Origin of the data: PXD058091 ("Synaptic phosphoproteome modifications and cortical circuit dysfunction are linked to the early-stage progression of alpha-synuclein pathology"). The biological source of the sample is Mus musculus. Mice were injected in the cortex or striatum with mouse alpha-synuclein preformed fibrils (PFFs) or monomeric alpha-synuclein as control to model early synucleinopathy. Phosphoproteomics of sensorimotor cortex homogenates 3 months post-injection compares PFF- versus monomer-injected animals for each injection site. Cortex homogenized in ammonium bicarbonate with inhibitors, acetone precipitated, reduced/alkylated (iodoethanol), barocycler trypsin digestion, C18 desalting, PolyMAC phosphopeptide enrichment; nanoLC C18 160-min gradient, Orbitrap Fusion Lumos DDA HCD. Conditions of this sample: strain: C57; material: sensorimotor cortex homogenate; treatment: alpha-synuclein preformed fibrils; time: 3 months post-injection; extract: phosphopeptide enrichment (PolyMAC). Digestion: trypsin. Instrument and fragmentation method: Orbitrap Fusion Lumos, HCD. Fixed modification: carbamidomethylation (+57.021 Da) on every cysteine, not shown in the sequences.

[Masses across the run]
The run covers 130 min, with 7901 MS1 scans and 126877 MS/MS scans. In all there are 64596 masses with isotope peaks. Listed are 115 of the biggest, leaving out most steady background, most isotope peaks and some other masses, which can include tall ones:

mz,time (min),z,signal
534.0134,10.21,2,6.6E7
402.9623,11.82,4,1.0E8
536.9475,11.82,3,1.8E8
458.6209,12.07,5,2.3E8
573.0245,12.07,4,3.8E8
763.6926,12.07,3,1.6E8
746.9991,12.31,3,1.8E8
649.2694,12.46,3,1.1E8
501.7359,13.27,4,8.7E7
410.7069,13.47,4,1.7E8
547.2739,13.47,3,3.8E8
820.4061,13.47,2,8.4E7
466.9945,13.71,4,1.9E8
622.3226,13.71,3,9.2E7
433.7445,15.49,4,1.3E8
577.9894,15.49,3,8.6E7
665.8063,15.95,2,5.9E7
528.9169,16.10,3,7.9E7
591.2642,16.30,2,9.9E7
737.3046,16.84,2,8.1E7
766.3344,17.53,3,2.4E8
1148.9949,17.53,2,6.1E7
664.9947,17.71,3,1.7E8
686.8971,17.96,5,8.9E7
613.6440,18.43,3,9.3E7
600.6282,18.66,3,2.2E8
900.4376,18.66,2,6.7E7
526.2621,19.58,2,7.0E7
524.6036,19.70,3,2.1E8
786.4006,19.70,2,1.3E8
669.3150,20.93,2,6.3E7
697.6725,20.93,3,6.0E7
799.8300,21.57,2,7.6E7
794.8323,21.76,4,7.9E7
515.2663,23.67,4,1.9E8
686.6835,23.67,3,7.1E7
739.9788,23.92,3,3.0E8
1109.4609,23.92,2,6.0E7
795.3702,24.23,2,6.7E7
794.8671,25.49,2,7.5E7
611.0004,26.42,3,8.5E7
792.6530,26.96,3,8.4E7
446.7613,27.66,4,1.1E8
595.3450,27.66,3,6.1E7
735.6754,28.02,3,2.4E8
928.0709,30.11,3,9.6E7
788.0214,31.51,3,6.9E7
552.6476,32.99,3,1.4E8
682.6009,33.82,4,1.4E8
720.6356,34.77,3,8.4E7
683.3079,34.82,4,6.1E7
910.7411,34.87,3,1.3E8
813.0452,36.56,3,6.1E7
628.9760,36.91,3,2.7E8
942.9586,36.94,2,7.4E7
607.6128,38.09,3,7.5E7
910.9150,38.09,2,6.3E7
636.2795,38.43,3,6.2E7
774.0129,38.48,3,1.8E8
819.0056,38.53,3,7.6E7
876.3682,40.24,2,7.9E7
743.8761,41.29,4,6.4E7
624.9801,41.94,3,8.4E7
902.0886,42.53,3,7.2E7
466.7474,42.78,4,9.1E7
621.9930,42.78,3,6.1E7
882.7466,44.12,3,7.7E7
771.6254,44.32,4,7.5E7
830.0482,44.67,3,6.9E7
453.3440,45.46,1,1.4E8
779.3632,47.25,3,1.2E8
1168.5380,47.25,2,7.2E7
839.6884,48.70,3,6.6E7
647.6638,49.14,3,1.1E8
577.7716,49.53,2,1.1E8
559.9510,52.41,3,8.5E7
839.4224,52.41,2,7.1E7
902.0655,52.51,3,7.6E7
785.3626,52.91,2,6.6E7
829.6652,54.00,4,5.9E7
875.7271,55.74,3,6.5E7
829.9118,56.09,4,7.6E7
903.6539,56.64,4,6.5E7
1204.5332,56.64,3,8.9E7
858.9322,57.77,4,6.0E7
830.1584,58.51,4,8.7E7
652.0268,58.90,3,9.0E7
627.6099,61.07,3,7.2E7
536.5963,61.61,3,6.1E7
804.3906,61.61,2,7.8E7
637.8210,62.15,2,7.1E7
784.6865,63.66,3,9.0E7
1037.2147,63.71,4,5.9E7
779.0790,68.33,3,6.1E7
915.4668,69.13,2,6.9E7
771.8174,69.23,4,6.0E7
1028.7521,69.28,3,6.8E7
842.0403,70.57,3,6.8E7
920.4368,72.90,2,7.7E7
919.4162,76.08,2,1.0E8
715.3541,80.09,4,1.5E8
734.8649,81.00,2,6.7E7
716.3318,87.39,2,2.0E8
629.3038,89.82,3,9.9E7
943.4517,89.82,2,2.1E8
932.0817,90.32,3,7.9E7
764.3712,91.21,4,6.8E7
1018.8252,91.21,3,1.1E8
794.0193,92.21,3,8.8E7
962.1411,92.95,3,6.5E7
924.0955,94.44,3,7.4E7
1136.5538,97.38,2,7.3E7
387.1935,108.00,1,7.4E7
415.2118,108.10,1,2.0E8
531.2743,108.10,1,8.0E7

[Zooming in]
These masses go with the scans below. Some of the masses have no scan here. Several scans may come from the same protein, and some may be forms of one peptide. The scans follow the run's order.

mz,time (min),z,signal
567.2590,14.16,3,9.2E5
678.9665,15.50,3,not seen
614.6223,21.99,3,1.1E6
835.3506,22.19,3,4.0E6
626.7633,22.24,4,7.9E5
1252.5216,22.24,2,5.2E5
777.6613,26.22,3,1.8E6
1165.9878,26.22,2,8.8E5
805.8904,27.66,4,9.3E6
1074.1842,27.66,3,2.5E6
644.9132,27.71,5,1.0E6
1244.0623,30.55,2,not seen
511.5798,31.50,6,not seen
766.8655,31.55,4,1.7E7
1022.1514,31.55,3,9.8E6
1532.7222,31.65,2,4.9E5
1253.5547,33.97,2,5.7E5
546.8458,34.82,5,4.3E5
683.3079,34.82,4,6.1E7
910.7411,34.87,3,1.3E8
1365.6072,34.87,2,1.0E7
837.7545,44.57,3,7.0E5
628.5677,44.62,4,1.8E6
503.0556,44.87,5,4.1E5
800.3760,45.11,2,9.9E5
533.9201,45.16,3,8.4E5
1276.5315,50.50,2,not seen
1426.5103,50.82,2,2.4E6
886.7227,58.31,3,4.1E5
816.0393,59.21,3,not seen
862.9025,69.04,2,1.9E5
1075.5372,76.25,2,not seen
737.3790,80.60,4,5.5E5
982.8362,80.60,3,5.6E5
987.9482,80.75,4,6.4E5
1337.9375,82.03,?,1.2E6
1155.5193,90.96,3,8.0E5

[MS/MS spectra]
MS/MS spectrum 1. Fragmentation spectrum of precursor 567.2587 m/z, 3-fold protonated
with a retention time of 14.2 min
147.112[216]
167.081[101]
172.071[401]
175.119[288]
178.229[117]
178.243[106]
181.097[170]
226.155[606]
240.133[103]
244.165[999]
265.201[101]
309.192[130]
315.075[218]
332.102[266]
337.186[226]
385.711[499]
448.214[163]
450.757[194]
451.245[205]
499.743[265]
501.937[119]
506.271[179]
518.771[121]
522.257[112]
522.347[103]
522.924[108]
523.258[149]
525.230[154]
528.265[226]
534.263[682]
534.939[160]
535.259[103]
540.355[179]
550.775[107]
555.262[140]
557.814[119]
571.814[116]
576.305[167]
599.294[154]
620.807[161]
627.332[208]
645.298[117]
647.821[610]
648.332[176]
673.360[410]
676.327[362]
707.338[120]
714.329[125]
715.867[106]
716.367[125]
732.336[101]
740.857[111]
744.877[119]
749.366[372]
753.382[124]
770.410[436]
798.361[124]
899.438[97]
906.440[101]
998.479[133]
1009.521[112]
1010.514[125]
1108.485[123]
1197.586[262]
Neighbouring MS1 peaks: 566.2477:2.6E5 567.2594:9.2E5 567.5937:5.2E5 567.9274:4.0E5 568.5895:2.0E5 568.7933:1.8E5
Matches:
1) NGCQLEGPHS(+79.97)PAKPK | secure
Protein: Testis-specific Y-encoded-like protein 4 (Tspyl4, Q8VD63)
Identified fragments: [(147.112, "y1"), (244.165, "y2"), (998.479, "y9"), (499.743, "y9^2"), (620.807, "y11^2"), (172.071, "b2"), (332.102, "b3"), (226.155, "y2-H2O"), (450.757, "y9-H3PO4^2"), (555.262, "y10-H2O^2"), (571.814, "y11-H3PO4^2"), (676.327, "y12-NH3^2"), (715.867, "y13-H3PO4^2"), (315.075, "b3-NH3"), (716.367, "y13-H3PO4^2 13C")]

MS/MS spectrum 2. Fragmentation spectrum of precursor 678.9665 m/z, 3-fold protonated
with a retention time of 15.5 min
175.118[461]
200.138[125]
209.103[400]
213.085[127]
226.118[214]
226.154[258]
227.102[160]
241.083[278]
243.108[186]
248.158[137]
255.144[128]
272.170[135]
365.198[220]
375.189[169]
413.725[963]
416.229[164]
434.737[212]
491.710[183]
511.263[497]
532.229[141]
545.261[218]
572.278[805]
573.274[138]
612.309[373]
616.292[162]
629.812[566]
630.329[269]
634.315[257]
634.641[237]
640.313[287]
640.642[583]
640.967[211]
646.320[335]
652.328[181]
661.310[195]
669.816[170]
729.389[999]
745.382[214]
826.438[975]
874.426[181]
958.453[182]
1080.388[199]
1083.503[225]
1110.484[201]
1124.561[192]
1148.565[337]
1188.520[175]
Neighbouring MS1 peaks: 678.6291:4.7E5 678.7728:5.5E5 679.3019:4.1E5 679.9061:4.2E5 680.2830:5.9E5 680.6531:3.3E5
Matches:
1) RAPADTHS(+79.97)SSAESIEGSPR | uncertain
2) RAPADTHSSS(+79.97)AESIEGSPR | outside chance
3) RAPADTHSS(+79.97)SAESIEGSPR | outside chance
The site of the modification is ambiguous.
Protein: Arf-GAP with GTPase, ANK repeat and PH domain-containing protein 1 (Agap1, E9Q3K3)
Identified fragments (best match): [(175.118, "y1"), (272.170, "y2"), (416.229, "y4"), (545.261, "y5"), (745.382, "y7"), (874.426, "y8"), (511.263, "b5"), (612.309, "b6"), (375.189, "b7^2"), (255.144, "y2-NH3")]

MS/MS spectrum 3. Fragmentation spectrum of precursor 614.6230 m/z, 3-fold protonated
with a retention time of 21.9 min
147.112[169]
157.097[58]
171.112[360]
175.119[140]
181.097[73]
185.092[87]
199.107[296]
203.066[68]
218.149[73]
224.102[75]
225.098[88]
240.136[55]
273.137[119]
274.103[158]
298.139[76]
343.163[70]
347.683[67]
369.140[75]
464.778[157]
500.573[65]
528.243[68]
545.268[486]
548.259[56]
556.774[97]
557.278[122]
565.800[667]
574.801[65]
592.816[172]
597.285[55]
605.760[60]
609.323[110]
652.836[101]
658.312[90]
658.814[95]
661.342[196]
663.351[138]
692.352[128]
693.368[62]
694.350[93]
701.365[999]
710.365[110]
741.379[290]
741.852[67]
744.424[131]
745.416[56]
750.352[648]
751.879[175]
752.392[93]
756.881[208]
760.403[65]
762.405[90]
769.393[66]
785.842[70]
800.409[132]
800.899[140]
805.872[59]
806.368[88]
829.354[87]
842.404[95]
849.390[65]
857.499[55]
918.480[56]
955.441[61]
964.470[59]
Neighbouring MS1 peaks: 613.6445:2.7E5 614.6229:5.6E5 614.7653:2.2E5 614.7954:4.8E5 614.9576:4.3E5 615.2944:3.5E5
Matches:
1) GSPTPSPRPGS(+79.97)PVPGSER | secure
Protein: GAS2-like protein 1 (Gas2l1, Q8JZP9)
Identified fragments: [(175.119, "y1"), (545.268, "y5"), (273.137, "y5^2"), (741.379, "y7"), (658.312, "y12^2"), (750.352, "y14^2"), (849.390, "y16^2"), (343.163, "b4"), (528.243, "y5-NH3"), (964.470, "y10-H3PO4"), (609.323, "y12-H3PO4^2"), (652.836, "y13-H3PO4^2"), (701.365, "y14-H3PO4^2"), (741.852, "y14-NH3^2"), (751.879, "y15-H3PO4^2"), (800.409, "y16-H3PO4^2"), (224.102, "b3-H2O"), (157.097, "internal SP-CO"), (171.112, "internal PT-CO"), (181.097, "internal PT-H2O"), (185.092, "internal SP"), (199.107, "internal PT"), (274.103, "internal GSE"), (658.814, "y12^2 13C")]

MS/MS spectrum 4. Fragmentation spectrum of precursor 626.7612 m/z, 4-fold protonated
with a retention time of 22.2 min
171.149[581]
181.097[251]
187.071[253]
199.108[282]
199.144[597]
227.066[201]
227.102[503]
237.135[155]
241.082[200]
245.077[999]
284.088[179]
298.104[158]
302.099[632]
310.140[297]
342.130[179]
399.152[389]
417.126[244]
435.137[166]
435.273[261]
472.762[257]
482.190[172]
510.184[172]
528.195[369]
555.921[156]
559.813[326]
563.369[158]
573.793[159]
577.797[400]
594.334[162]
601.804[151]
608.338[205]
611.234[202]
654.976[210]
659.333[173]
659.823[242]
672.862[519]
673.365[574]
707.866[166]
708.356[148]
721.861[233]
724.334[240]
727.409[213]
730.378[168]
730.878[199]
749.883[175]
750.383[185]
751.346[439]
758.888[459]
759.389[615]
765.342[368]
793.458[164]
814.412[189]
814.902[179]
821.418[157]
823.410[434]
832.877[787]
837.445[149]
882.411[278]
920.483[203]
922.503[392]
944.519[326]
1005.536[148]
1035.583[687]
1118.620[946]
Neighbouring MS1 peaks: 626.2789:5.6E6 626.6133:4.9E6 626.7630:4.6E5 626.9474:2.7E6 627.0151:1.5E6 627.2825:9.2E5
Matches:
1) EGEEPTVYS(+79.97)DDEEPKDETARK | probable
Protein: Membrane-associated progesterone receptor component 1 (Pgrmc1, O55022)
Identified fragments: [(944.519, "y8"), (472.762, "y8^2"), (601.804, "y10^2"), (187.071, "b2"), (751.346, "y13-H3PO4^2"), (832.877, "y14-H3PO4^2"), (882.411, "y15-H3PO4^2"), (298.104, "b3-H2O")]

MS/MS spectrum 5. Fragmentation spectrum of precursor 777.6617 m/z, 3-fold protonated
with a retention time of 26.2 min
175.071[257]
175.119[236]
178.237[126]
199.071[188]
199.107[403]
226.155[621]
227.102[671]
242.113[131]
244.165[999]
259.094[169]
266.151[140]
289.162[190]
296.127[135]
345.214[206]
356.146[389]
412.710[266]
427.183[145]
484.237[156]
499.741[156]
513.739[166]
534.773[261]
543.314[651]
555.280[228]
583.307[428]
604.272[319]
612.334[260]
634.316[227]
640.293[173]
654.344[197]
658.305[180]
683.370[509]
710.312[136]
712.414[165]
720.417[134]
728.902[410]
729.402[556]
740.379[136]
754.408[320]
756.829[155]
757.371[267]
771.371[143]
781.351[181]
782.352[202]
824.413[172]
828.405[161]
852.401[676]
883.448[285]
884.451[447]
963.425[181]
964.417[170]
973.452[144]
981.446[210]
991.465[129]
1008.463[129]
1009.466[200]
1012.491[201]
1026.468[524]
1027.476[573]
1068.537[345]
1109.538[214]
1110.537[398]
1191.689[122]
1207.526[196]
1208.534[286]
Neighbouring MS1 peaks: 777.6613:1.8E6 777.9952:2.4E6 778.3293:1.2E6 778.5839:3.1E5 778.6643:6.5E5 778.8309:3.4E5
Matches:
1) SSPKEEVAS(+79.97)EPEEAAS(+79.97)PTTPK | secure
Protein: Nucleolar protein 56 (Nop56, Q9D6Z1)
Identified fragments: [(244.165, "y2"), (345.214, "y3"), (543.314, "y5"), (710.312, "y6"), (781.351, "y7"), (1207.526, "y11"), (604.272, "y11^2"), (175.071, "b2"), (658.305, "b6"), (757.371, "b7"), (828.405, "b8"), (226.155, "y2-H2O"), (612.334, "y6-H3PO4"), (683.370, "y7-H3PO4"), (754.408, "y8-H3PO4"), (883.448, "y9-H3PO4"), (963.425, "y9-H2O"), (1012.491, "y10-H3PO4"), (1109.538, "y11-H3PO4"), (555.280, "y11-H3PO4^2"), (640.293, "b6-H2O"), (1026.468, "b10-H3PO4"), (513.739, "b10-H3PO4^2"), (199.107, "internal PT"), (227.102, "internal EP"), (259.094, "internal EE"), (356.146, "internal EPE"), (427.183, "internal PEEA"), (484.237, "internal PKEE"), (583.307, "internal PKEEV"), (654.344, "internal PKEEVA"), (1027.476, "b10-H3PO4 13C"), (1208.534, "y11 13C")]

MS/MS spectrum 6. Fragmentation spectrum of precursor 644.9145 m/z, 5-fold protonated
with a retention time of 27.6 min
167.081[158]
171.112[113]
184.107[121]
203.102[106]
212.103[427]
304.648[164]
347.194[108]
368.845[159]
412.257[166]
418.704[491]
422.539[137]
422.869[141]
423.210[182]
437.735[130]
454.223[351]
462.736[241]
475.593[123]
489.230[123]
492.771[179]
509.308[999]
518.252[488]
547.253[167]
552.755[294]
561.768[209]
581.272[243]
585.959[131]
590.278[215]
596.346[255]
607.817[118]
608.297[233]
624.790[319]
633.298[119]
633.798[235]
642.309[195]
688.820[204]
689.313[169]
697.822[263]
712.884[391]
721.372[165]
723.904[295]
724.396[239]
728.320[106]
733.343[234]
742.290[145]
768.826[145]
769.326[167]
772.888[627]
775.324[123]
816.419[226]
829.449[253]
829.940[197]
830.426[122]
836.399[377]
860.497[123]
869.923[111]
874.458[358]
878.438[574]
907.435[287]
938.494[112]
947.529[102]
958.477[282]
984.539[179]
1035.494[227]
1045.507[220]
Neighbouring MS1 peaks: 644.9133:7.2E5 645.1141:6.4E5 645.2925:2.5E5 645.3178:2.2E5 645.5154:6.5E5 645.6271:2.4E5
Matches:
1) REHANIDAQSGSQAPNPSTTISPGKS(+79.97)PPPAK | probable
2) REHANIDAQSGSQAPNPSTTIS(+79.97)PGKSPPPAK | outside chance
The site of the modification is ambiguous.
Protein: NAD-dependent protein deacetylase sirtuin-2 (Sirt2, Q8VDQ8)
Identified fragments (best match): [(412.257, "y4"), (509.308, "y5"), (958.477, "y9"), (1045.507, "y10"), (772.888, "y15^2"), (878.438, "y17^2"), (585.959, "y17^3"), (423.210, "b3"), (304.648, "b5^2"), (721.372, "b6"), (836.399, "b7"), (418.704, "b7^2"), (907.435, "b8"), (454.223, "b8^2"), (1035.494, "b9"), (518.252, "b9^2"), (561.768, "b10^2"), (590.278, "b11^2"), (633.798, "b12^2"), (422.869, "b12^3"), (697.822, "b13^2"), (733.343, "b14^2"), (489.230, "b14^3"), (860.497, "y9-H3PO4"), (947.529, "y10-H3PO4"), (723.904, "y15-H3PO4^2"), (829.449, "y17-H3PO4^2"), (869.923, "y17-NH3^2"), (203.102, "b3-H2O^2"), (581.272, "b11-H2O^2"), (624.790, "b12-H2O^2"), (688.820, "b13-H2O^2"), (689.313, "b13-NH3^2"), (184.107, "internal PN-CO"), (212.103, "internal PN")]

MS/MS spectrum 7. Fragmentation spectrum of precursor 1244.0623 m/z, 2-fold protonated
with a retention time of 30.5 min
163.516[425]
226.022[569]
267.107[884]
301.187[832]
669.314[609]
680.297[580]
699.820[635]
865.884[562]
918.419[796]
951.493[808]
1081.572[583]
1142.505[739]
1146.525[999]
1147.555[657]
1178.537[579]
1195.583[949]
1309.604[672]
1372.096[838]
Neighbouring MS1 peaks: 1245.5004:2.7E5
Matches:
1) EHANIDAQSGSQAPNPSTTIS(+79.97)PGK | uncertain
2) EHANIDAQSGSQAPNPS(+79.97)TTISPGK | outside chance
3) EHANIDAQSGSQAPNPSTT(+79.97)ISPGK | outside chance
The site of the modification is ambiguous.
Protein: NAD-dependent protein deacetylase sirtuin-2 (Sirt2, Q8VDQ8), if the peptide is right
Identified fragments (best match): [(301.187, "y3"), (1178.537, "y11"), (267.107, "b2"), (680.297, "b6"), (1142.505, "b22^2")]

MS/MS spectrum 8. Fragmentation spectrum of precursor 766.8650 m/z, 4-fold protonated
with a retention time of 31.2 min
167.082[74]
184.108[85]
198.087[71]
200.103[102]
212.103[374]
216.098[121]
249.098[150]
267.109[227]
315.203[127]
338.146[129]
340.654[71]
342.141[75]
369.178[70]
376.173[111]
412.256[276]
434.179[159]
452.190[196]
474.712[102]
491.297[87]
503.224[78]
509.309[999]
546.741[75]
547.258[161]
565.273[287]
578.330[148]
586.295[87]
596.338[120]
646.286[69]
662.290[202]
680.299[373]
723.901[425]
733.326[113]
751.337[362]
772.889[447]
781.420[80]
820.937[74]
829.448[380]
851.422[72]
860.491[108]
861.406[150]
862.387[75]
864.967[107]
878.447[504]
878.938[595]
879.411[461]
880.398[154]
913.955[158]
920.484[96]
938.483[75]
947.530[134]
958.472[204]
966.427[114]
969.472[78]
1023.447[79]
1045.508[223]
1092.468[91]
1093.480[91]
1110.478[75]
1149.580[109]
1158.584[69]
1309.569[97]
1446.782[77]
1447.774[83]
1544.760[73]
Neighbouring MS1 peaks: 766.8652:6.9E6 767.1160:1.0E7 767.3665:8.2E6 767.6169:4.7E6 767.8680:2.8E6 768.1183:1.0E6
Compared with scan 6, this peptide measures about 156.11 Da lighter. The peaks in common include that scan's y4, y5, y9, y10, y15^2 and y17^2. Moved by the same mass, divided by the ion's charge: scan 6's b3 to 267.109 (b2 here), b6 to 565.273 (b5 here), b7 to 680.299 (b6 here), b7^2 to 340.654 (b6^2 here), b8 to 751.337 (b7 here).
Matches:
1) EHANIDAQSGSQAPNPSTTISPGKS(+79.97)PPPAK | probable
2) EHANIDAQSGSQAPNPSTTIS(+79.97)PGKSPPPAK | outside chance
The site of the modification is ambiguous.
Protein: NAD-dependent protein deacetylase sirtuin-2 (Sirt2, Q8VDQ8)
Identified fragments (best match): [(315.203, "y3"), (412.256, "y4"), (509.309, "y5"), (958.472, "y9"), (1045.508, "y10"), (1158.584, "y11"), (1544.760, "y15"), (772.889, "y15^2"), (878.447, "y17^2"), (913.955, "y18^2"), (267.109, "b2"), (338.146, "b3"), (452.190, "b4"), (565.273, "b5"), (680.299, "b6"), (340.654, "b6^2"), (751.337, "b7"), (376.173, "b7^2"), (966.427, "b9"), (1023.447, "b10"), (1110.478, "b11"), (1309.569, "b13"), (578.330, "y6-H3PO4"), (860.491, "y9-H3PO4"), (947.530, "y10-H3PO4"), (1446.782, "y15-H3PO4"), (723.901, "y15-H3PO4^2"), (829.448, "y17-H3PO4^2"), (864.967, "y18-H3PO4^2"), (969.472, "y19-NH3^2"), (249.098, "b2-H2O"), (434.179, "b4-H2O"), (547.258, "b5-H2O"), (662.290, "b6-H2O"), (733.326, "b7-H2O"), (474.712, "b9-H2O^2"), (503.224, "b10-H2O^2"), (1092.468, "b11-H2O"), (546.741, "b11-H2O^2"), (646.286, "b13-H2O^2"), (184.108, "internal PN-CO"), (198.087, "internal QS-H2O"), (200.103, "internal AQ"), (212.103, "internal PN"), (216.098, "internal QS"), (1093.480, "b11-H2O 13C"), (1447.774, "y15-H3PO4 13C")]

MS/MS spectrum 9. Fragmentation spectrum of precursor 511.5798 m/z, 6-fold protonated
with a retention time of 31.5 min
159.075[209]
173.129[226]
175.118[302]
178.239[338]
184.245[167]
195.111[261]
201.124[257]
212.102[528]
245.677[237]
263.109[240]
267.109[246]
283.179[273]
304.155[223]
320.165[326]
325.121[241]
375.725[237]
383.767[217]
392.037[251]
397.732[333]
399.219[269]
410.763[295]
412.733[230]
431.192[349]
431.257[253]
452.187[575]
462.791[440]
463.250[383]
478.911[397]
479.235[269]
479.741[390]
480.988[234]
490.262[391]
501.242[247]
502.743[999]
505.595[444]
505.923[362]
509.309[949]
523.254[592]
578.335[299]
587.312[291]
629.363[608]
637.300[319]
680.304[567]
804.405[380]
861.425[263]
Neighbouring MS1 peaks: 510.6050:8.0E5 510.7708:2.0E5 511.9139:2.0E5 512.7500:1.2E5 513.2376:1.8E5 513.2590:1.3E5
Same neutral mass as scan 8, at another charge and at about the same time. Shared peaks include scan 8's b2, b4, b6 and y5.
Matches:
1) EHANIDAQSGSQAPNPSTTISPGKS(+79.97)PPPAK | probable
Protein: NAD-dependent protein deacetylase sirtuin-2 (Sirt2, Q8VDQ8)
Identified fragments: [(509.309, "y5"), (804.405, "y7"), (861.425, "y8"), (479.741, "y9^2"), (320.165, "y9^3"), (523.254, "y10^2"), (267.109, "b2"), (452.187, "b4"), (680.304, "b6"), (201.124, "y2-NH3"), (578.335, "y6-H3PO4"), (431.192, "b8-H2O^2"), (283.179, "internal PGK")]

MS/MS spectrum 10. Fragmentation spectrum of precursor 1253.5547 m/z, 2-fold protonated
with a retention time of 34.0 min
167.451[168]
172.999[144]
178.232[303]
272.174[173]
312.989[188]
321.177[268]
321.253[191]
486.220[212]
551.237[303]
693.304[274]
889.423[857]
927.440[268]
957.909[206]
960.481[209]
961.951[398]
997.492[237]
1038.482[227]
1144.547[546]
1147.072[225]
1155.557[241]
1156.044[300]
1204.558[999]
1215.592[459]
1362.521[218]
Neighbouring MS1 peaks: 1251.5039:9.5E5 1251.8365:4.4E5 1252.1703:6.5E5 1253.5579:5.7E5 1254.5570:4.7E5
Matches:
1) GLEDAPS(+79.97)PSKGGDAPSAPVAADDSSK | uncertain
2) GLEDAPSPS(+79.97)KGGDAPSAPVAADDSSK | outside chance
The site of the modification is ambiguous.
Protein: Testis-specific Y-encoded-like protein 4 (Tspyl4, Q8VD63)
Identified fragments (best match): [(321.177, "y3"), (551.237, "y5"), (693.304, "y7"), (889.423, "y9"), (1144.547, "y12"), (1215.592, "y13"), (486.220, "b5"), (961.951, "y21-H3PO4^2"), (997.492, "y22-H3PO4^2"), (1204.558, "precursor-H3PO4^2")]

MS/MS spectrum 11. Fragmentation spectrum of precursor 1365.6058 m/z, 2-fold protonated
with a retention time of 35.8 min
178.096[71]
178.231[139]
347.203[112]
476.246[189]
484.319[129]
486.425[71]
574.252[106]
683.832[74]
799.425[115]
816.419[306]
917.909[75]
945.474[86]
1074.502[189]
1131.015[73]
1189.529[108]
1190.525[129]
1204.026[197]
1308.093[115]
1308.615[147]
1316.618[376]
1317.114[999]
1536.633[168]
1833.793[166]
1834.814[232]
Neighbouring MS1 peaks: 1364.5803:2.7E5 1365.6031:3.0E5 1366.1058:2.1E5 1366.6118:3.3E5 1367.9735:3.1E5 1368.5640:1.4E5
Matches:
1) LLKEGEEPTVYS(+79.97)DDEEPKDETAR | probable
Protein: Membrane-associated progesterone receptor component 1 (Pgrmc1, O55022)
Identified fragments: [(347.203, "y3"), (476.246, "y4"), (816.419, "y7"), (1074.502, "y9"), (1189.529, "y10"), (799.425, "b7"), (574.252, "y5-NH3"), (1536.633, "y13-H3PO4"), (1833.793, "y16-H3PO4"), (1316.618, "precursor-H3PO4^2"), (1190.525, "y10 13C"), (1317.114, "precursor-H3PO4^2 13C")]

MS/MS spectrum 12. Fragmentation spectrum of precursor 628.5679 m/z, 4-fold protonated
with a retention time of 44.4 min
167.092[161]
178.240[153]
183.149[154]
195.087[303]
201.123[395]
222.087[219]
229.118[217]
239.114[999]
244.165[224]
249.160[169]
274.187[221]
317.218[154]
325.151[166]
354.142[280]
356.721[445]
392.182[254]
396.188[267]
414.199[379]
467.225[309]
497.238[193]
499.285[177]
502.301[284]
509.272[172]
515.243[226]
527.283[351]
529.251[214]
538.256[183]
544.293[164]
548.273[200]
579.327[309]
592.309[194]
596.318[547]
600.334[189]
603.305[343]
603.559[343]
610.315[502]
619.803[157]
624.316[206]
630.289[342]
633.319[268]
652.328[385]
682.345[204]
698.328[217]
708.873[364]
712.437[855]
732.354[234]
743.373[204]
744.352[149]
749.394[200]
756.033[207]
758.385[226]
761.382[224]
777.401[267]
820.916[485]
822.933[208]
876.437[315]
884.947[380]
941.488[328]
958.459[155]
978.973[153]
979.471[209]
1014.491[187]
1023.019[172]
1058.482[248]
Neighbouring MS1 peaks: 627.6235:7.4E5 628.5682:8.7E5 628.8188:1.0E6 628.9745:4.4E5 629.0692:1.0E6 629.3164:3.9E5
Matches:
1) THDLYIQSHISENREEIEAVK | secure
Protein: Guanine deaminase (Gda, Q9R111)
Identified fragments: [(317.218, "y3"), (544.293, "y9^2"), (652.328, "y11^2"), (708.873, "y12^2"), (777.401, "y13^2"), (820.916, "y14^2"), (884.947, "y15^2"), (941.488, "y16^2"), (1023.019, "y17^2"), (682.345, "y17^3"), (758.385, "y19^3"), (603.305, "y20^4"), (239.114, "b2"), (354.142, "b3"), (467.225, "b4"), (630.289, "b5"), (743.373, "b6"), (958.459, "b8"), (732.354, "b18^3"), (756.033, "b19^3"), (876.437, "y15-NH3^2"), (624.316, "precursor-NH3^4"), (392.182, "internal DLY"), (603.559, "y20^4 13C")]

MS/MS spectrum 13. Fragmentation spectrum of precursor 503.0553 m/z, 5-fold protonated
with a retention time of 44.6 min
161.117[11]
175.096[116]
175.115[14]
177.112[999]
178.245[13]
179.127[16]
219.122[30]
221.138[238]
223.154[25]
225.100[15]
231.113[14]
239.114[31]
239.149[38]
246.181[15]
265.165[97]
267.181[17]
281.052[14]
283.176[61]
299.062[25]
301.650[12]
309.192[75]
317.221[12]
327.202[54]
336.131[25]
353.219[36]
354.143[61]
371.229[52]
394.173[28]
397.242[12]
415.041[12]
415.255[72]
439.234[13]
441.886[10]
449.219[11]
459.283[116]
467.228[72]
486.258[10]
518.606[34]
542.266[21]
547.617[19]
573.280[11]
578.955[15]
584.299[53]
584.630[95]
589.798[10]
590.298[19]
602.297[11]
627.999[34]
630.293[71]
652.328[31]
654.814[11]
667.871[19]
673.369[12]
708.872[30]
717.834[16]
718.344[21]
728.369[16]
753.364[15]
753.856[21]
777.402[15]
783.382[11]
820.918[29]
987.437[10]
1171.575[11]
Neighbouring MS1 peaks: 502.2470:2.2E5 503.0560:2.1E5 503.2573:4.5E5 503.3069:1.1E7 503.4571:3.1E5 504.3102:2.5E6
Same neutral mass as scan 12, in a different charge state and at about the same time. The peaks in common include that scan's b3, b4, b5, y3, y11^2, y12^2, y13^2 and y14^2.
Matches:
1) THDLYIQSHISENREEIEAVK | secure
Protein: Guanine deaminase (Gda, Q9R111)
Identified fragments: [(246.181, "y2"), (317.221, "y3"), (652.328, "y11^2"), (708.872, "y12^2"), (777.402, "y13^2"), (518.606, "y13^3"), (820.918, "y14^2"), (547.617, "y14^3"), (590.298, "y15^3"), (627.999, "y16^3"), (239.114, "b2"), (354.143, "b3"), (467.228, "b4"), (630.293, "b5"), (336.131, "b3-H2O"), (449.219, "b4-H2O"), (439.234, "a4"), (602.297, "a5")]

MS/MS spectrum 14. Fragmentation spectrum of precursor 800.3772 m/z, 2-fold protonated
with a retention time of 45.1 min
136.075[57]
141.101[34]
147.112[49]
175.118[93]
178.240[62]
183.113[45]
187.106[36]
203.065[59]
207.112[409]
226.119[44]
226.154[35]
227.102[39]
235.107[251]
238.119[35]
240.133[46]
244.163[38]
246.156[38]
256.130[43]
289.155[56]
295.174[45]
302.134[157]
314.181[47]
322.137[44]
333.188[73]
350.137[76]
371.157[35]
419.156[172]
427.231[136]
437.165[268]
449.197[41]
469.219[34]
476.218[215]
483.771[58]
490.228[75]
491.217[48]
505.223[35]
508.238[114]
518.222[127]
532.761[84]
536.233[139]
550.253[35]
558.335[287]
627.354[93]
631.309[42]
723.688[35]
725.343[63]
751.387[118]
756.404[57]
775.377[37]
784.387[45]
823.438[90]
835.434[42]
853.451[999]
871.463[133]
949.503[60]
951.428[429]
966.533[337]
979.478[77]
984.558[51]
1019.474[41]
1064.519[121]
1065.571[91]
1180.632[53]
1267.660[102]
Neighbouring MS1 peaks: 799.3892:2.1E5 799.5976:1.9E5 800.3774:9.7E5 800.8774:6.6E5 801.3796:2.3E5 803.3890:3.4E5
Matches:
1) SFSDVLPES(+79.97)PKSAR | secure
Protein: GTPase-activating Rap/Ran-GAP domain-like protein 3 (Garnl3, Q3V0G7)
Identified fragments: [(175.118, "y1"), (246.156, "y2"), (333.188, "y3"), (558.335, "y5"), (951.428, "y8"), (476.218, "y8^2"), (1064.519, "y9"), (532.761, "y9^2"), (235.107, "b2"), (322.137, "b3"), (437.165, "b4"), (536.233, "b5"), (627.354, "y6-H3PO4"), (756.404, "y7-H3PO4"), (853.451, "y8-H3PO4"), (427.231, "y8-H3PO4^2"), (966.533, "y9-H3PO4"), (483.771, "y9-H3PO4^2"), (1180.632, "y11-H3PO4"), (1267.660, "y12-H3PO4"), (419.156, "b4-H2O"), (518.222, "b5-H2O"), (631.309, "b6-H2O"), (207.112, "a2"), (508.238, "a5"), (751.387, "precursor-H3PO4^2"), (203.065, "internal SD"), (226.154, "internal PK"), (227.102, "internal PE"), (302.134, "internal SDV")]

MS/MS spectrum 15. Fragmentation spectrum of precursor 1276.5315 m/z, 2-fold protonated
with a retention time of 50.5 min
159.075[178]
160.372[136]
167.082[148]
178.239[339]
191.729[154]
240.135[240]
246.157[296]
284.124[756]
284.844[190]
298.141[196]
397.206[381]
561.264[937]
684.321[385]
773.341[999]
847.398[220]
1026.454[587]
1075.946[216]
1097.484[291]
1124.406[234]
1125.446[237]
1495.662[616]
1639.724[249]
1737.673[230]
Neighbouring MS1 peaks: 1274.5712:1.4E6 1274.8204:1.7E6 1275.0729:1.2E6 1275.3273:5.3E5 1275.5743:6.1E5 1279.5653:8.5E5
Matches:
1) SAEPADLMGSPTAEAPSS(+79.97)PDGEEAR | favoured
2) SAEPADLMGSPTAEAPS(+79.97)SPDGEEAR | outside chance
The site of the modification is ambiguous.
Protein: Arf-GAP with GTPase, ANK repeat and PH domain-containing protein 1 (Agap1, E9Q3K3)
Identified fragments (best match): [(246.157, "y2"), (561.264, "y5"), (773.341, "y7"), (1124.406, "y10"), (1737.673, "y17"), (159.075, "b2"), (684.321, "b7"), (1026.454, "y10-H3PO4"), (1097.484, "y11-H3PO4"), (1495.662, "y15-H3PO4"), (1639.724, "y17-H3PO4"), (1075.946, "y21-NH3^2"), (284.124, "internal PAD"), (298.141, "internal AEP"), (397.206, "internal PADL")]

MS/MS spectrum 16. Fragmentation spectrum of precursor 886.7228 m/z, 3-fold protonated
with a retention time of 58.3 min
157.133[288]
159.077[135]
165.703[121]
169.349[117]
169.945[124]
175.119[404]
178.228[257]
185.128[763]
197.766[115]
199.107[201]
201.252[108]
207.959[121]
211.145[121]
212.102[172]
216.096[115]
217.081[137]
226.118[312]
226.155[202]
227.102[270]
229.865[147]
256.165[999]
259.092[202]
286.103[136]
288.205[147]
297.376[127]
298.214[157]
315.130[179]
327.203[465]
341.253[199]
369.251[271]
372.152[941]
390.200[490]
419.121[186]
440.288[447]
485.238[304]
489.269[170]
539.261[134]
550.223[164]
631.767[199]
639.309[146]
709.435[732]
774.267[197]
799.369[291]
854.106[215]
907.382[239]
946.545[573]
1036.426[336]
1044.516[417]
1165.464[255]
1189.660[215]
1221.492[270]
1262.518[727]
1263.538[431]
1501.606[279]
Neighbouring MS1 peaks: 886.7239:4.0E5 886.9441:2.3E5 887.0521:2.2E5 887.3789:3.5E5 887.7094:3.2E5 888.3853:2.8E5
Matches:
1) LAALALASSENSST(+79.97)PEECEEVNEK | outside chance
2) LAALALAS(+79.97)SENSSTPEECEEVNEK | outside chance
3) LAALALASSENS(+79.97)STPEECEEVNEK | outside chance
4) LAALALASSENSS(+79.97)TPEECEEVNEK | outside chance
The site of the modification is ambiguous.
Protein: Nucleolar protein 56 (Nop56, Q9D6Z1), if the peptide is right
Identified fragments (best match): [(390.200, "y3"), (489.269, "y4"), (907.382, "y7"), (1036.426, "y8"), (1165.464, "y9"), (1262.518, "y10"), (631.767, "y10^2"), (185.128, "b2"), (256.165, "b3"), (369.251, "b4"), (440.288, "b5"), (157.133, "a2"), (341.253, "a4"), (298.214, "internal LAL"), (327.203, "internal AALA"), (419.121, "internal EEC"), (774.267, "internal PEECEE")]

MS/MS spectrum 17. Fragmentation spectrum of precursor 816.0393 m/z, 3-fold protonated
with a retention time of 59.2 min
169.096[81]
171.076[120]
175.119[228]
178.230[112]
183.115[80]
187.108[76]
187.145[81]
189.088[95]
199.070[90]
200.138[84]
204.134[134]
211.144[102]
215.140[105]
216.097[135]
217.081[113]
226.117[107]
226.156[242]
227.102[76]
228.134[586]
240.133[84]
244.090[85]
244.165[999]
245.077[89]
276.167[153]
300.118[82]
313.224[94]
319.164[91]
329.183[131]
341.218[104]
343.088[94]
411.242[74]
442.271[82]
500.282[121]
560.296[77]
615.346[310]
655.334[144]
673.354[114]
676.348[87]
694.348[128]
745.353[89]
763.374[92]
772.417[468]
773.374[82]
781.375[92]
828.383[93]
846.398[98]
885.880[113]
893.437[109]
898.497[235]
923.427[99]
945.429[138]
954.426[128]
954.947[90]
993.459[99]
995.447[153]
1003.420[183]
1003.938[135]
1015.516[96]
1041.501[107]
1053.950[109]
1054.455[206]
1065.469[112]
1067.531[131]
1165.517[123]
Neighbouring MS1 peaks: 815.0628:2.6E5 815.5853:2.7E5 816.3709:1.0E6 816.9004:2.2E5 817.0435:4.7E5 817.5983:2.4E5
Matches:
1) GGLLTSEEDSGFSTS(+79.97)PKDNSLPK | uncertain
2) GGLLTSEEDSGFS(+79.97)TSPKDNSLPK | outside chance
3) GGLLTSEEDSGFST(+79.97)SPKDNSLPK | outside chance
The site of the modification is ambiguous.
Protein: Zinc finger protein 148 (Znf148, Q61624)
Identified fragments (best match): [(244.165, "y2"), (673.354, "y6"), (898.497, "y8"), (228.134, "b3"), (341.218, "b4"), (442.271, "b5"), (226.156, "y2-H2O"), (655.334, "y6-H2O"), (781.375, "y15-H3PO4^2"), (885.880, "y16-H2O^2"), (200.138, "a3"), (313.224, "a4")]

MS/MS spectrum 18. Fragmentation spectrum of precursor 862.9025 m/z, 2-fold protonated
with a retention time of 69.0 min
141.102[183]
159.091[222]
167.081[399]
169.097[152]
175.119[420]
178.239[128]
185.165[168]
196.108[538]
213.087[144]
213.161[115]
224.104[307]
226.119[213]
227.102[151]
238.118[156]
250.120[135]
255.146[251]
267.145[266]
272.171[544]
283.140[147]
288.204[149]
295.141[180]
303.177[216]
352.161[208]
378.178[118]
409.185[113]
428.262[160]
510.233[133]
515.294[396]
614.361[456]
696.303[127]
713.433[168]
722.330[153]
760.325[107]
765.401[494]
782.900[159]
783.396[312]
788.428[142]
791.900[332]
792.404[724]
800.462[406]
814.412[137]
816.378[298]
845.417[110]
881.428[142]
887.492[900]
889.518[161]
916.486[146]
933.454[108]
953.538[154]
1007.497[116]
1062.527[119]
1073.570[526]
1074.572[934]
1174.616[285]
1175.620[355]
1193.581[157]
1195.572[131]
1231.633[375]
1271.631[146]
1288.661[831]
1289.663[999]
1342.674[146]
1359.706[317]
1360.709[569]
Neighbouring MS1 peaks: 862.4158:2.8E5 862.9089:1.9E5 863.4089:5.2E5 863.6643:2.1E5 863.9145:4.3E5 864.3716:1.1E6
Matches:
1) TS(+79.97)PAGGTWSSVVSGVPR | probable
2) T(+79.97)SPAGGTWSSVVSGVPR | outside chance
The site of the modification is ambiguous.
Protein: Ataxin-2 (Atxn2, O70305)
Identified fragments (best match): [(175.119, "y1"), (272.171, "y2"), (428.262, "y4"), (515.294, "y5"), (614.361, "y6"), (713.433, "y7"), (800.462, "y8"), (887.492, "y9"), (1073.570, "y10"), (1174.616, "y11"), (1231.633, "y12"), (1288.661, "y13"), (1359.706, "y14"), (255.146, "y2-NH3"), (1271.631, "y13-NH3"), (1342.674, "y14-NH3"), (226.119, "internal PAG"), (283.140, "internal PAGG"), (159.091, "Imm-W"), (1175.620, "y11 13C"), (1289.663, "y13 13C")]

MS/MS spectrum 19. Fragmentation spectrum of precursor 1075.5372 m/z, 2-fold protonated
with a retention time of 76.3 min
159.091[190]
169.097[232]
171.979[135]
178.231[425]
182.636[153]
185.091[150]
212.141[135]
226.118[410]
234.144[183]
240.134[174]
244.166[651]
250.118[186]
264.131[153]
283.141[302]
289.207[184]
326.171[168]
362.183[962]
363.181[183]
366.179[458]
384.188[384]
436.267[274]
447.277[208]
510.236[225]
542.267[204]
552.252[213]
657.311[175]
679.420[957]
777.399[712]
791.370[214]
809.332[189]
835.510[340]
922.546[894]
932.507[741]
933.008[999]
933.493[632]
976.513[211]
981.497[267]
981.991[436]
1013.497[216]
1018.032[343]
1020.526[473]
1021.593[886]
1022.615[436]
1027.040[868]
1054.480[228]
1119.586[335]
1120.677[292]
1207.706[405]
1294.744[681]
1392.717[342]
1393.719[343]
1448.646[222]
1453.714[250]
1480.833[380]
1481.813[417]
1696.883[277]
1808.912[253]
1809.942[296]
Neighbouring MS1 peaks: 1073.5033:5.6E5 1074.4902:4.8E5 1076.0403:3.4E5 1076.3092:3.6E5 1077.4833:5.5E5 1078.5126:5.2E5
Matches:
1) TSPAGGTWSSVVSGVPRLS(+79.97)PK | secure
Protein: Ataxin-2 (Atxn2, O70305)
Identified fragments: [(244.166, "y2"), (777.399, "y6"), (933.493, "y8"), (1020.526, "y9"), (1119.586, "y10"), (1392.717, "y13"), (981.497, "y19^2"), (679.420, "y6-H3PO4"), (835.510, "y8-H3PO4"), (922.546, "y9-H3PO4"), (1120.677, "y11-H3PO4"), (1207.706, "y12-H3PO4"), (1294.744, "y13-H3PO4"), (1480.833, "y14-H3PO4"), (932.507, "y19-H3PO4^2"), (226.118, "internal PAG"), (283.141, "internal PAGG"), (384.188, "internal PAGGT"), (159.091, "Imm-W"), (933.008, "y19-H3PO4^2 13C"), (981.991, "y19^2 13C"), (1393.719, "y13 13C")]

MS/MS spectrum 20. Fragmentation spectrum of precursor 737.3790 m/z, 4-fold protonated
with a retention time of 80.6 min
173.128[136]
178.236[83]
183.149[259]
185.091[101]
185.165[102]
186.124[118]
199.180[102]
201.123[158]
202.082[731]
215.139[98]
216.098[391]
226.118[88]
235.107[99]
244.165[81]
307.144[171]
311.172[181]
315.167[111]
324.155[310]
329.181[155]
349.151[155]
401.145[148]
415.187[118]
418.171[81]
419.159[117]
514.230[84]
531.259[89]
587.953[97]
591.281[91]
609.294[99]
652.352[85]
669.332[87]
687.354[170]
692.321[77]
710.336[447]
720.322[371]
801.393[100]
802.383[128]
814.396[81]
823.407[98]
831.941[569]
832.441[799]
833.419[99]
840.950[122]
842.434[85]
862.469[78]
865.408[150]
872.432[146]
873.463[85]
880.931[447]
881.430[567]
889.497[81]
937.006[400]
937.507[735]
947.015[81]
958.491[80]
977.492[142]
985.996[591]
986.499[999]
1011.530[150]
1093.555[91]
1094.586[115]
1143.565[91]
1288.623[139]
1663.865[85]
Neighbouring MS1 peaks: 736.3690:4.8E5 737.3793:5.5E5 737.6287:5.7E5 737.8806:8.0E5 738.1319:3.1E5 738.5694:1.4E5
Matches:
1) SNFSLLTNVPIPSNKRS(+79.97)PLGGPPSVCK | favoured
2) SNFSLLTNVPIPS(+79.97)NKRSPLGGPPSVCK | outside chance
The site of the modification is ambiguous.
Protein: 3',5'-cyclic-AMP phosphodiesterase 4A (Pde4a, O89084)
Identified fragments (best match): [(307.144, "y2"), (687.354, "y6"), (801.393, "y8"), (1011.530, "y10"), (880.931, "y16^2"), (985.996, "y18^2"), (202.082, "b2"), (349.151, "b3"), (831.941, "y16-H3PO4^2"), (937.006, "y18-H3PO4^2"), (977.492, "y18-NH3^2"), (418.171, "b4-H2O"), (419.159, "b4-NH3"), (531.259, "b5-H2O"), (1093.555, "b20-NH3^2"), (311.172, "internal NVP"), (315.167, "internal TNV"), (329.181, "internal LTN"), (832.441, "y16-H3PO4^2 13C"), (881.430, "y16^2 13C"), (937.507, "y18-H3PO4^2 13C"), (986.499, "y18^2 13C")]

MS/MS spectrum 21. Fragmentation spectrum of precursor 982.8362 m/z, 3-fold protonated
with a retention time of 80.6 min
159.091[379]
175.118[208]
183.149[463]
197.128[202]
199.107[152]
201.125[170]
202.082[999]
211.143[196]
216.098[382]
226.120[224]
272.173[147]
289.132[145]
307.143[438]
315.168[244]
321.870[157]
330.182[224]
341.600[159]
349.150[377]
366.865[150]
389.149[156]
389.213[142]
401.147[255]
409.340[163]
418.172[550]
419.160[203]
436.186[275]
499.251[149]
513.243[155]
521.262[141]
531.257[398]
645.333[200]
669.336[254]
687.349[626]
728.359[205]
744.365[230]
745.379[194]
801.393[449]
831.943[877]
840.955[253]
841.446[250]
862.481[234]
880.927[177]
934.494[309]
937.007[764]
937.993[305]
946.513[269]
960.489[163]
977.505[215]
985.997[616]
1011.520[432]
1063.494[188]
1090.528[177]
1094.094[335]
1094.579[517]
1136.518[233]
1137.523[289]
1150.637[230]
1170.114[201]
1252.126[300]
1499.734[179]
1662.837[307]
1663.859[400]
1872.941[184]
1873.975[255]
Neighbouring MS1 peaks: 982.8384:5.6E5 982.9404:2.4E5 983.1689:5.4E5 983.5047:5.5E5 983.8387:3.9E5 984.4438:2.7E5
Matches:
1) SNFSLLTNVPIPSNKRS(+79.97)PLGGPPSVCK | favoured
2) SNFSLLTNVPIPS(+79.97)NKRSPLGGPPSVCK | outside chance
The site of the modification is ambiguous.
Protein: 3',5'-cyclic-AMP phosphodiesterase 4A (Pde4a, O89084)
Identified fragments (best match): [(307.143, "y2"), (687.349, "y6"), (744.365, "y7"), (801.393, "y8"), (1011.520, "y10"), (880.927, "y16^2"), (985.997, "y18^2"), (202.082, "b2"), (349.150, "b3"), (436.186, "b4"), (289.132, "y2-H2O"), (669.336, "y6-H2O"), (831.943, "y16-H3PO4^2"), (937.007, "y18-H3PO4^2"), (1094.094, "y21-H3PO4^2"), (1150.637, "y22-H3PO4^2"), (418.172, "b4-H2O"), (531.257, "b5-H2O"), (745.379, "b7-H2O"), (183.149, "internal PI-CO"), (197.128, "internal VP"), (201.125, "internal SL"), (211.143, "internal PI"), (216.098, "internal TN"), (315.168, "internal TNV")]

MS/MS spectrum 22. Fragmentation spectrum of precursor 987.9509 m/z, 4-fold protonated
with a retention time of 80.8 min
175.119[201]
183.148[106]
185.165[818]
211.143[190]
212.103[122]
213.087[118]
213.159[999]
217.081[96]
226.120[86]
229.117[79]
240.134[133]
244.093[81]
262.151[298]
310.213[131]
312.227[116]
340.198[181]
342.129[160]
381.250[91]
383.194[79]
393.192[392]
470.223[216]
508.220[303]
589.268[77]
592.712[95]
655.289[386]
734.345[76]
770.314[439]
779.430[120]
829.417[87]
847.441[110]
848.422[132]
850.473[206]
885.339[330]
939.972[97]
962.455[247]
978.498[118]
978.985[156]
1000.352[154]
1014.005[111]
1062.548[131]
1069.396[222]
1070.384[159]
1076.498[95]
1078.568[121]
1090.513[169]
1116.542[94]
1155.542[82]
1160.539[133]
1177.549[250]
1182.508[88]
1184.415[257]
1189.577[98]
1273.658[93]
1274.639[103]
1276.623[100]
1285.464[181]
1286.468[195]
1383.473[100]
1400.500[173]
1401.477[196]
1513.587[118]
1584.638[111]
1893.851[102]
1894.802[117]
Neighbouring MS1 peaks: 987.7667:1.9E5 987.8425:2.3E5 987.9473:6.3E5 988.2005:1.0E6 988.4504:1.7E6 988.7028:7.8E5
Matches:
1) LVVPNKGYSSLDQSPDEKPLVALDTDS(+79.97)DDDFDMSR | secure
Protein: Protein FAM219A (Fam219a, Q9D772)
Identified fragments: [(175.119, "y1"), (262.151, "y2"), (393.192, "y3"), (508.220, "y4"), (655.289, "y5"), (770.314, "y6"), (885.339, "y7"), (1000.352, "y8"), (213.159, "b2"), (312.227, "b3"), (1069.396, "y9-H3PO4"), (1184.415, "y10-H3PO4"), (592.712, "y10-H3PO4^2"), (1285.464, "y11-H3PO4"), (1400.500, "y12-H3PO4"), (1513.587, "y13-H3PO4"), (185.165, "a2"), (183.148, "internal PL-CO"), (211.143, "internal PL"), (212.103, "internal PN"), (213.087, "internal PD"), (217.081, "internal DT"), (229.117, "internal LD"), (244.093, "internal DQ"), (310.213, "internal PLV"), (340.198, "internal PNK"), (342.129, "internal PDE"), (381.250, "internal PLVA"), (470.223, "internal PDEK"), (1286.468, "y11-H3PO4 13C")]

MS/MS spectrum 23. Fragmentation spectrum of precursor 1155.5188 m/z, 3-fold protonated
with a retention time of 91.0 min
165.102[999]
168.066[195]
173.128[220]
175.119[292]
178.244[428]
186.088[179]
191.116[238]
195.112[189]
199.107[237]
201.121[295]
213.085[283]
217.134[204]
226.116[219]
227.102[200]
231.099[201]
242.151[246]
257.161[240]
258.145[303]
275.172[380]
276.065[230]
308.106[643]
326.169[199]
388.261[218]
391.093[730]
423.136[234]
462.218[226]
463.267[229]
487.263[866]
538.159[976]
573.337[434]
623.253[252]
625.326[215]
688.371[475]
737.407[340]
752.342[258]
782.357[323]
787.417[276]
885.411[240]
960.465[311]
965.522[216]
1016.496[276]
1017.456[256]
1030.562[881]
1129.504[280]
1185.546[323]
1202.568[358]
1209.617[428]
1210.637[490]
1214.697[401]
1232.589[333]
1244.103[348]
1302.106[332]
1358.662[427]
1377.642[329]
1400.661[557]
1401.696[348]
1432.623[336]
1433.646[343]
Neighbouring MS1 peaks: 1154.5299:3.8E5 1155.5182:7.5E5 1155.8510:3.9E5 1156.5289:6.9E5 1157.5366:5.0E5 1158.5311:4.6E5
Matches:
1) FCDDILDSYFRPGPGGVS(+79.97)PAGQEMVDANLQK picked at isotope +1 | probable
2) FCDDILDS(+79.97)YFRPGPGGVSPAGQEMVDANLQK picked at isotope +1 | outside chance
The site of the modification is ambiguous.
Protein: Metaxin (Mtx3, D3YTP3)
Identified fragments (best match): [(275.172, "y2"), (388.261, "y3"), (573.337, "y5"), (688.371, "y6"), (787.417, "y7"), (1232.589, "y11"), (1400.661, "y13"), (308.106, "b2"), (423.136, "b3"), (538.159, "b4"), (1432.623, "b11"), (257.161, "y2-H2O"), (258.145, "y2-NH3"), (1244.103, "y24-H3PO4^2"), (391.093, "internal CDD")]

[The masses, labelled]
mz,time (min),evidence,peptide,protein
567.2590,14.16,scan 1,NGCQLEGPHS(+79.97)PAKPK,Tspyl4
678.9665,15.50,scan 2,RAPADTHS(+79.97)SSAESIEGSPR (site uncertain),Agap1
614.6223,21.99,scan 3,GSPTPSPRPGS(+79.97)PVPGSER,Gas2l1
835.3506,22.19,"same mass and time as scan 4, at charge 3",EGEEPTVYS(+79.97)DDEEPKDETARK,Pgrmc1
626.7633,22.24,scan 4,EGEEPTVYS(+79.97)DDEEPKDETARK,Pgrmc1
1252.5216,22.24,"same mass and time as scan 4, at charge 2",EGEEPTVYS(+79.97)DDEEPKDETARK,Pgrmc1
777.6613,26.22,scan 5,SSPKEEVAS(+79.97)EPEEAAS(+79.97)PTTPK,Nop56
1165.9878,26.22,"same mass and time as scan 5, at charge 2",SSPKEEVAS(+79.97)EPEEAAS(+79.97)PTTPK,Nop56
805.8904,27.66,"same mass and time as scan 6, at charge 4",REHANIDAQSGSQAPNPSTTISPGKS(+79.97)PPPAK (site uncertain),Sirt2
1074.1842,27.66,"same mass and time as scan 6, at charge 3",REHANIDAQSGSQAPNPSTTISPGKS(+79.97)PPPAK (site uncertain),Sirt2
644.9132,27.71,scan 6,REHANIDAQSGSQAPNPSTTISPGKS(+79.97)PPPAK (site uncertain),Sirt2
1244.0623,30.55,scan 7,EHANIDAQSGSQAPNPSTTIS(+79.97)PGK (only a guess),"Sirt2, if the peptide is right"
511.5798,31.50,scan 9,EHANIDAQSGSQAPNPSTTISPGKS(+79.97)PPPAK,Sirt2
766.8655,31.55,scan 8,EHANIDAQSGSQAPNPSTTISPGKS(+79.97)PPPAK (site uncertain),Sirt2
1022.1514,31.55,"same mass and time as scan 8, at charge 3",EHANIDAQSGSQAPNPSTTISPGKS(+79.97)PPPAK (site uncertain),Sirt2
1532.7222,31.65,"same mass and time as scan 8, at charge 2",EHANIDAQSGSQAPNPSTTISPGKS(+79.97)PPPAK (site uncertain),Sirt2
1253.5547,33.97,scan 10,GLEDAPS(+79.97)PSKGGDAPSAPVAADDSSK (site uncertain),Tspyl4
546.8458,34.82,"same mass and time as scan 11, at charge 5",LLKEGEEPTVYS(+79.97)DDEEPKDETAR,Pgrmc1
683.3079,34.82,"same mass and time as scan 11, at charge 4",LLKEGEEPTVYS(+79.97)DDEEPKDETAR,Pgrmc1
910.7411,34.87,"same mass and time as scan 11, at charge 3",LLKEGEEPTVYS(+79.97)DDEEPKDETAR,Pgrmc1
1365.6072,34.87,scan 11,LLKEGEEPTVYS(+79.97)DDEEPKDETAR,Pgrmc1
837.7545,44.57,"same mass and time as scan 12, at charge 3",THDLYIQSHISENREEIEAVK,Gda
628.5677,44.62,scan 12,THDLYIQSHISENREEIEAVK,Gda
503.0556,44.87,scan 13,THDLYIQSHISENREEIEAVK,Gda
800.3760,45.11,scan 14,SFSDVLPES(+79.97)PKSAR,Garnl3
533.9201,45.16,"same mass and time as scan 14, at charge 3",SFSDVLPES(+79.97)PKSAR,Garnl3
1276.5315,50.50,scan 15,SAEPADLMGSPTAEAPSS(+79.97)PDGEEAR (site uncertain),Agap1
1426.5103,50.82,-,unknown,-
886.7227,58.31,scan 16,LAALALASSENSST(+79.97)PEECEEVNEK (only a guess),"Nop56, if the peptide is right"
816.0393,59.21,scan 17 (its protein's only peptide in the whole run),GGLLTSEEDSGFSTS(+79.97)PKDNSLPK (site uncertain),Znf148 (rests on one peptide)
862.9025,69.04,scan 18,TS(+79.97)PAGGTWSSVVSGVPR (site uncertain),Atxn2
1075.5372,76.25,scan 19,TSPAGGTWSSVVSGVPRLS(+79.97)PK,Atxn2
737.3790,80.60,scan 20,SNFSLLTNVPIPSNKRS(+79.97)PLGGPPSVCK (site uncertain),Pde4a
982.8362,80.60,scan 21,SNFSLLTNVPIPSNKRS(+79.97)PLGGPPSVCK (site uncertain),Pde4a
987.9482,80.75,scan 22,LVVPNKGYSSLDQSPDEKPLVALDTDS(+79.97)DDDFDMSR,Fam219a
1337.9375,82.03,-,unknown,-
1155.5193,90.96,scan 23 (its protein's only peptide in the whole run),FCDDILDSYFRPGPGGVS(+79.97)PAGQEMVDANLQK picked at isotope +1 (site uncertain),Mtx3 (rests on one peptide)

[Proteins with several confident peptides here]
- Scans 1 and 10: 2 peptides of Testis-specific Y-encoded-like protein 4 (Tspyl4, Q8VD63). These scans cover residues 81-121 of its 406 residues.
- Scans 2 and 15: 2 peptides of Arf-GAP with GTPase, ANK repeat and PH domain-containing protein 1 (Agap1, E9Q3K3). These scans cover residues 107-131 and 283-301 of its 1056 residues.
- Scans 4 and 11: 2 peptides of Membrane-associated progesterone receptor component 1 (Pgrmc1, O55022). These scans cover residues 170-193 of its 195 residues.
- Scans 6, 8 and 9: 2 peptides of NAD-dependent protein deacetylase sirtuin-2 (Sirt2, Q8VDQ8). These scans cover residues 347-377 of its 389 residues. Scan 7 may belong here too.
- Scans 18 and 19: 2 peptides of Ataxin-2 (Atxn2, O70305). These scans cover residues 635-655 of its 1285 residues.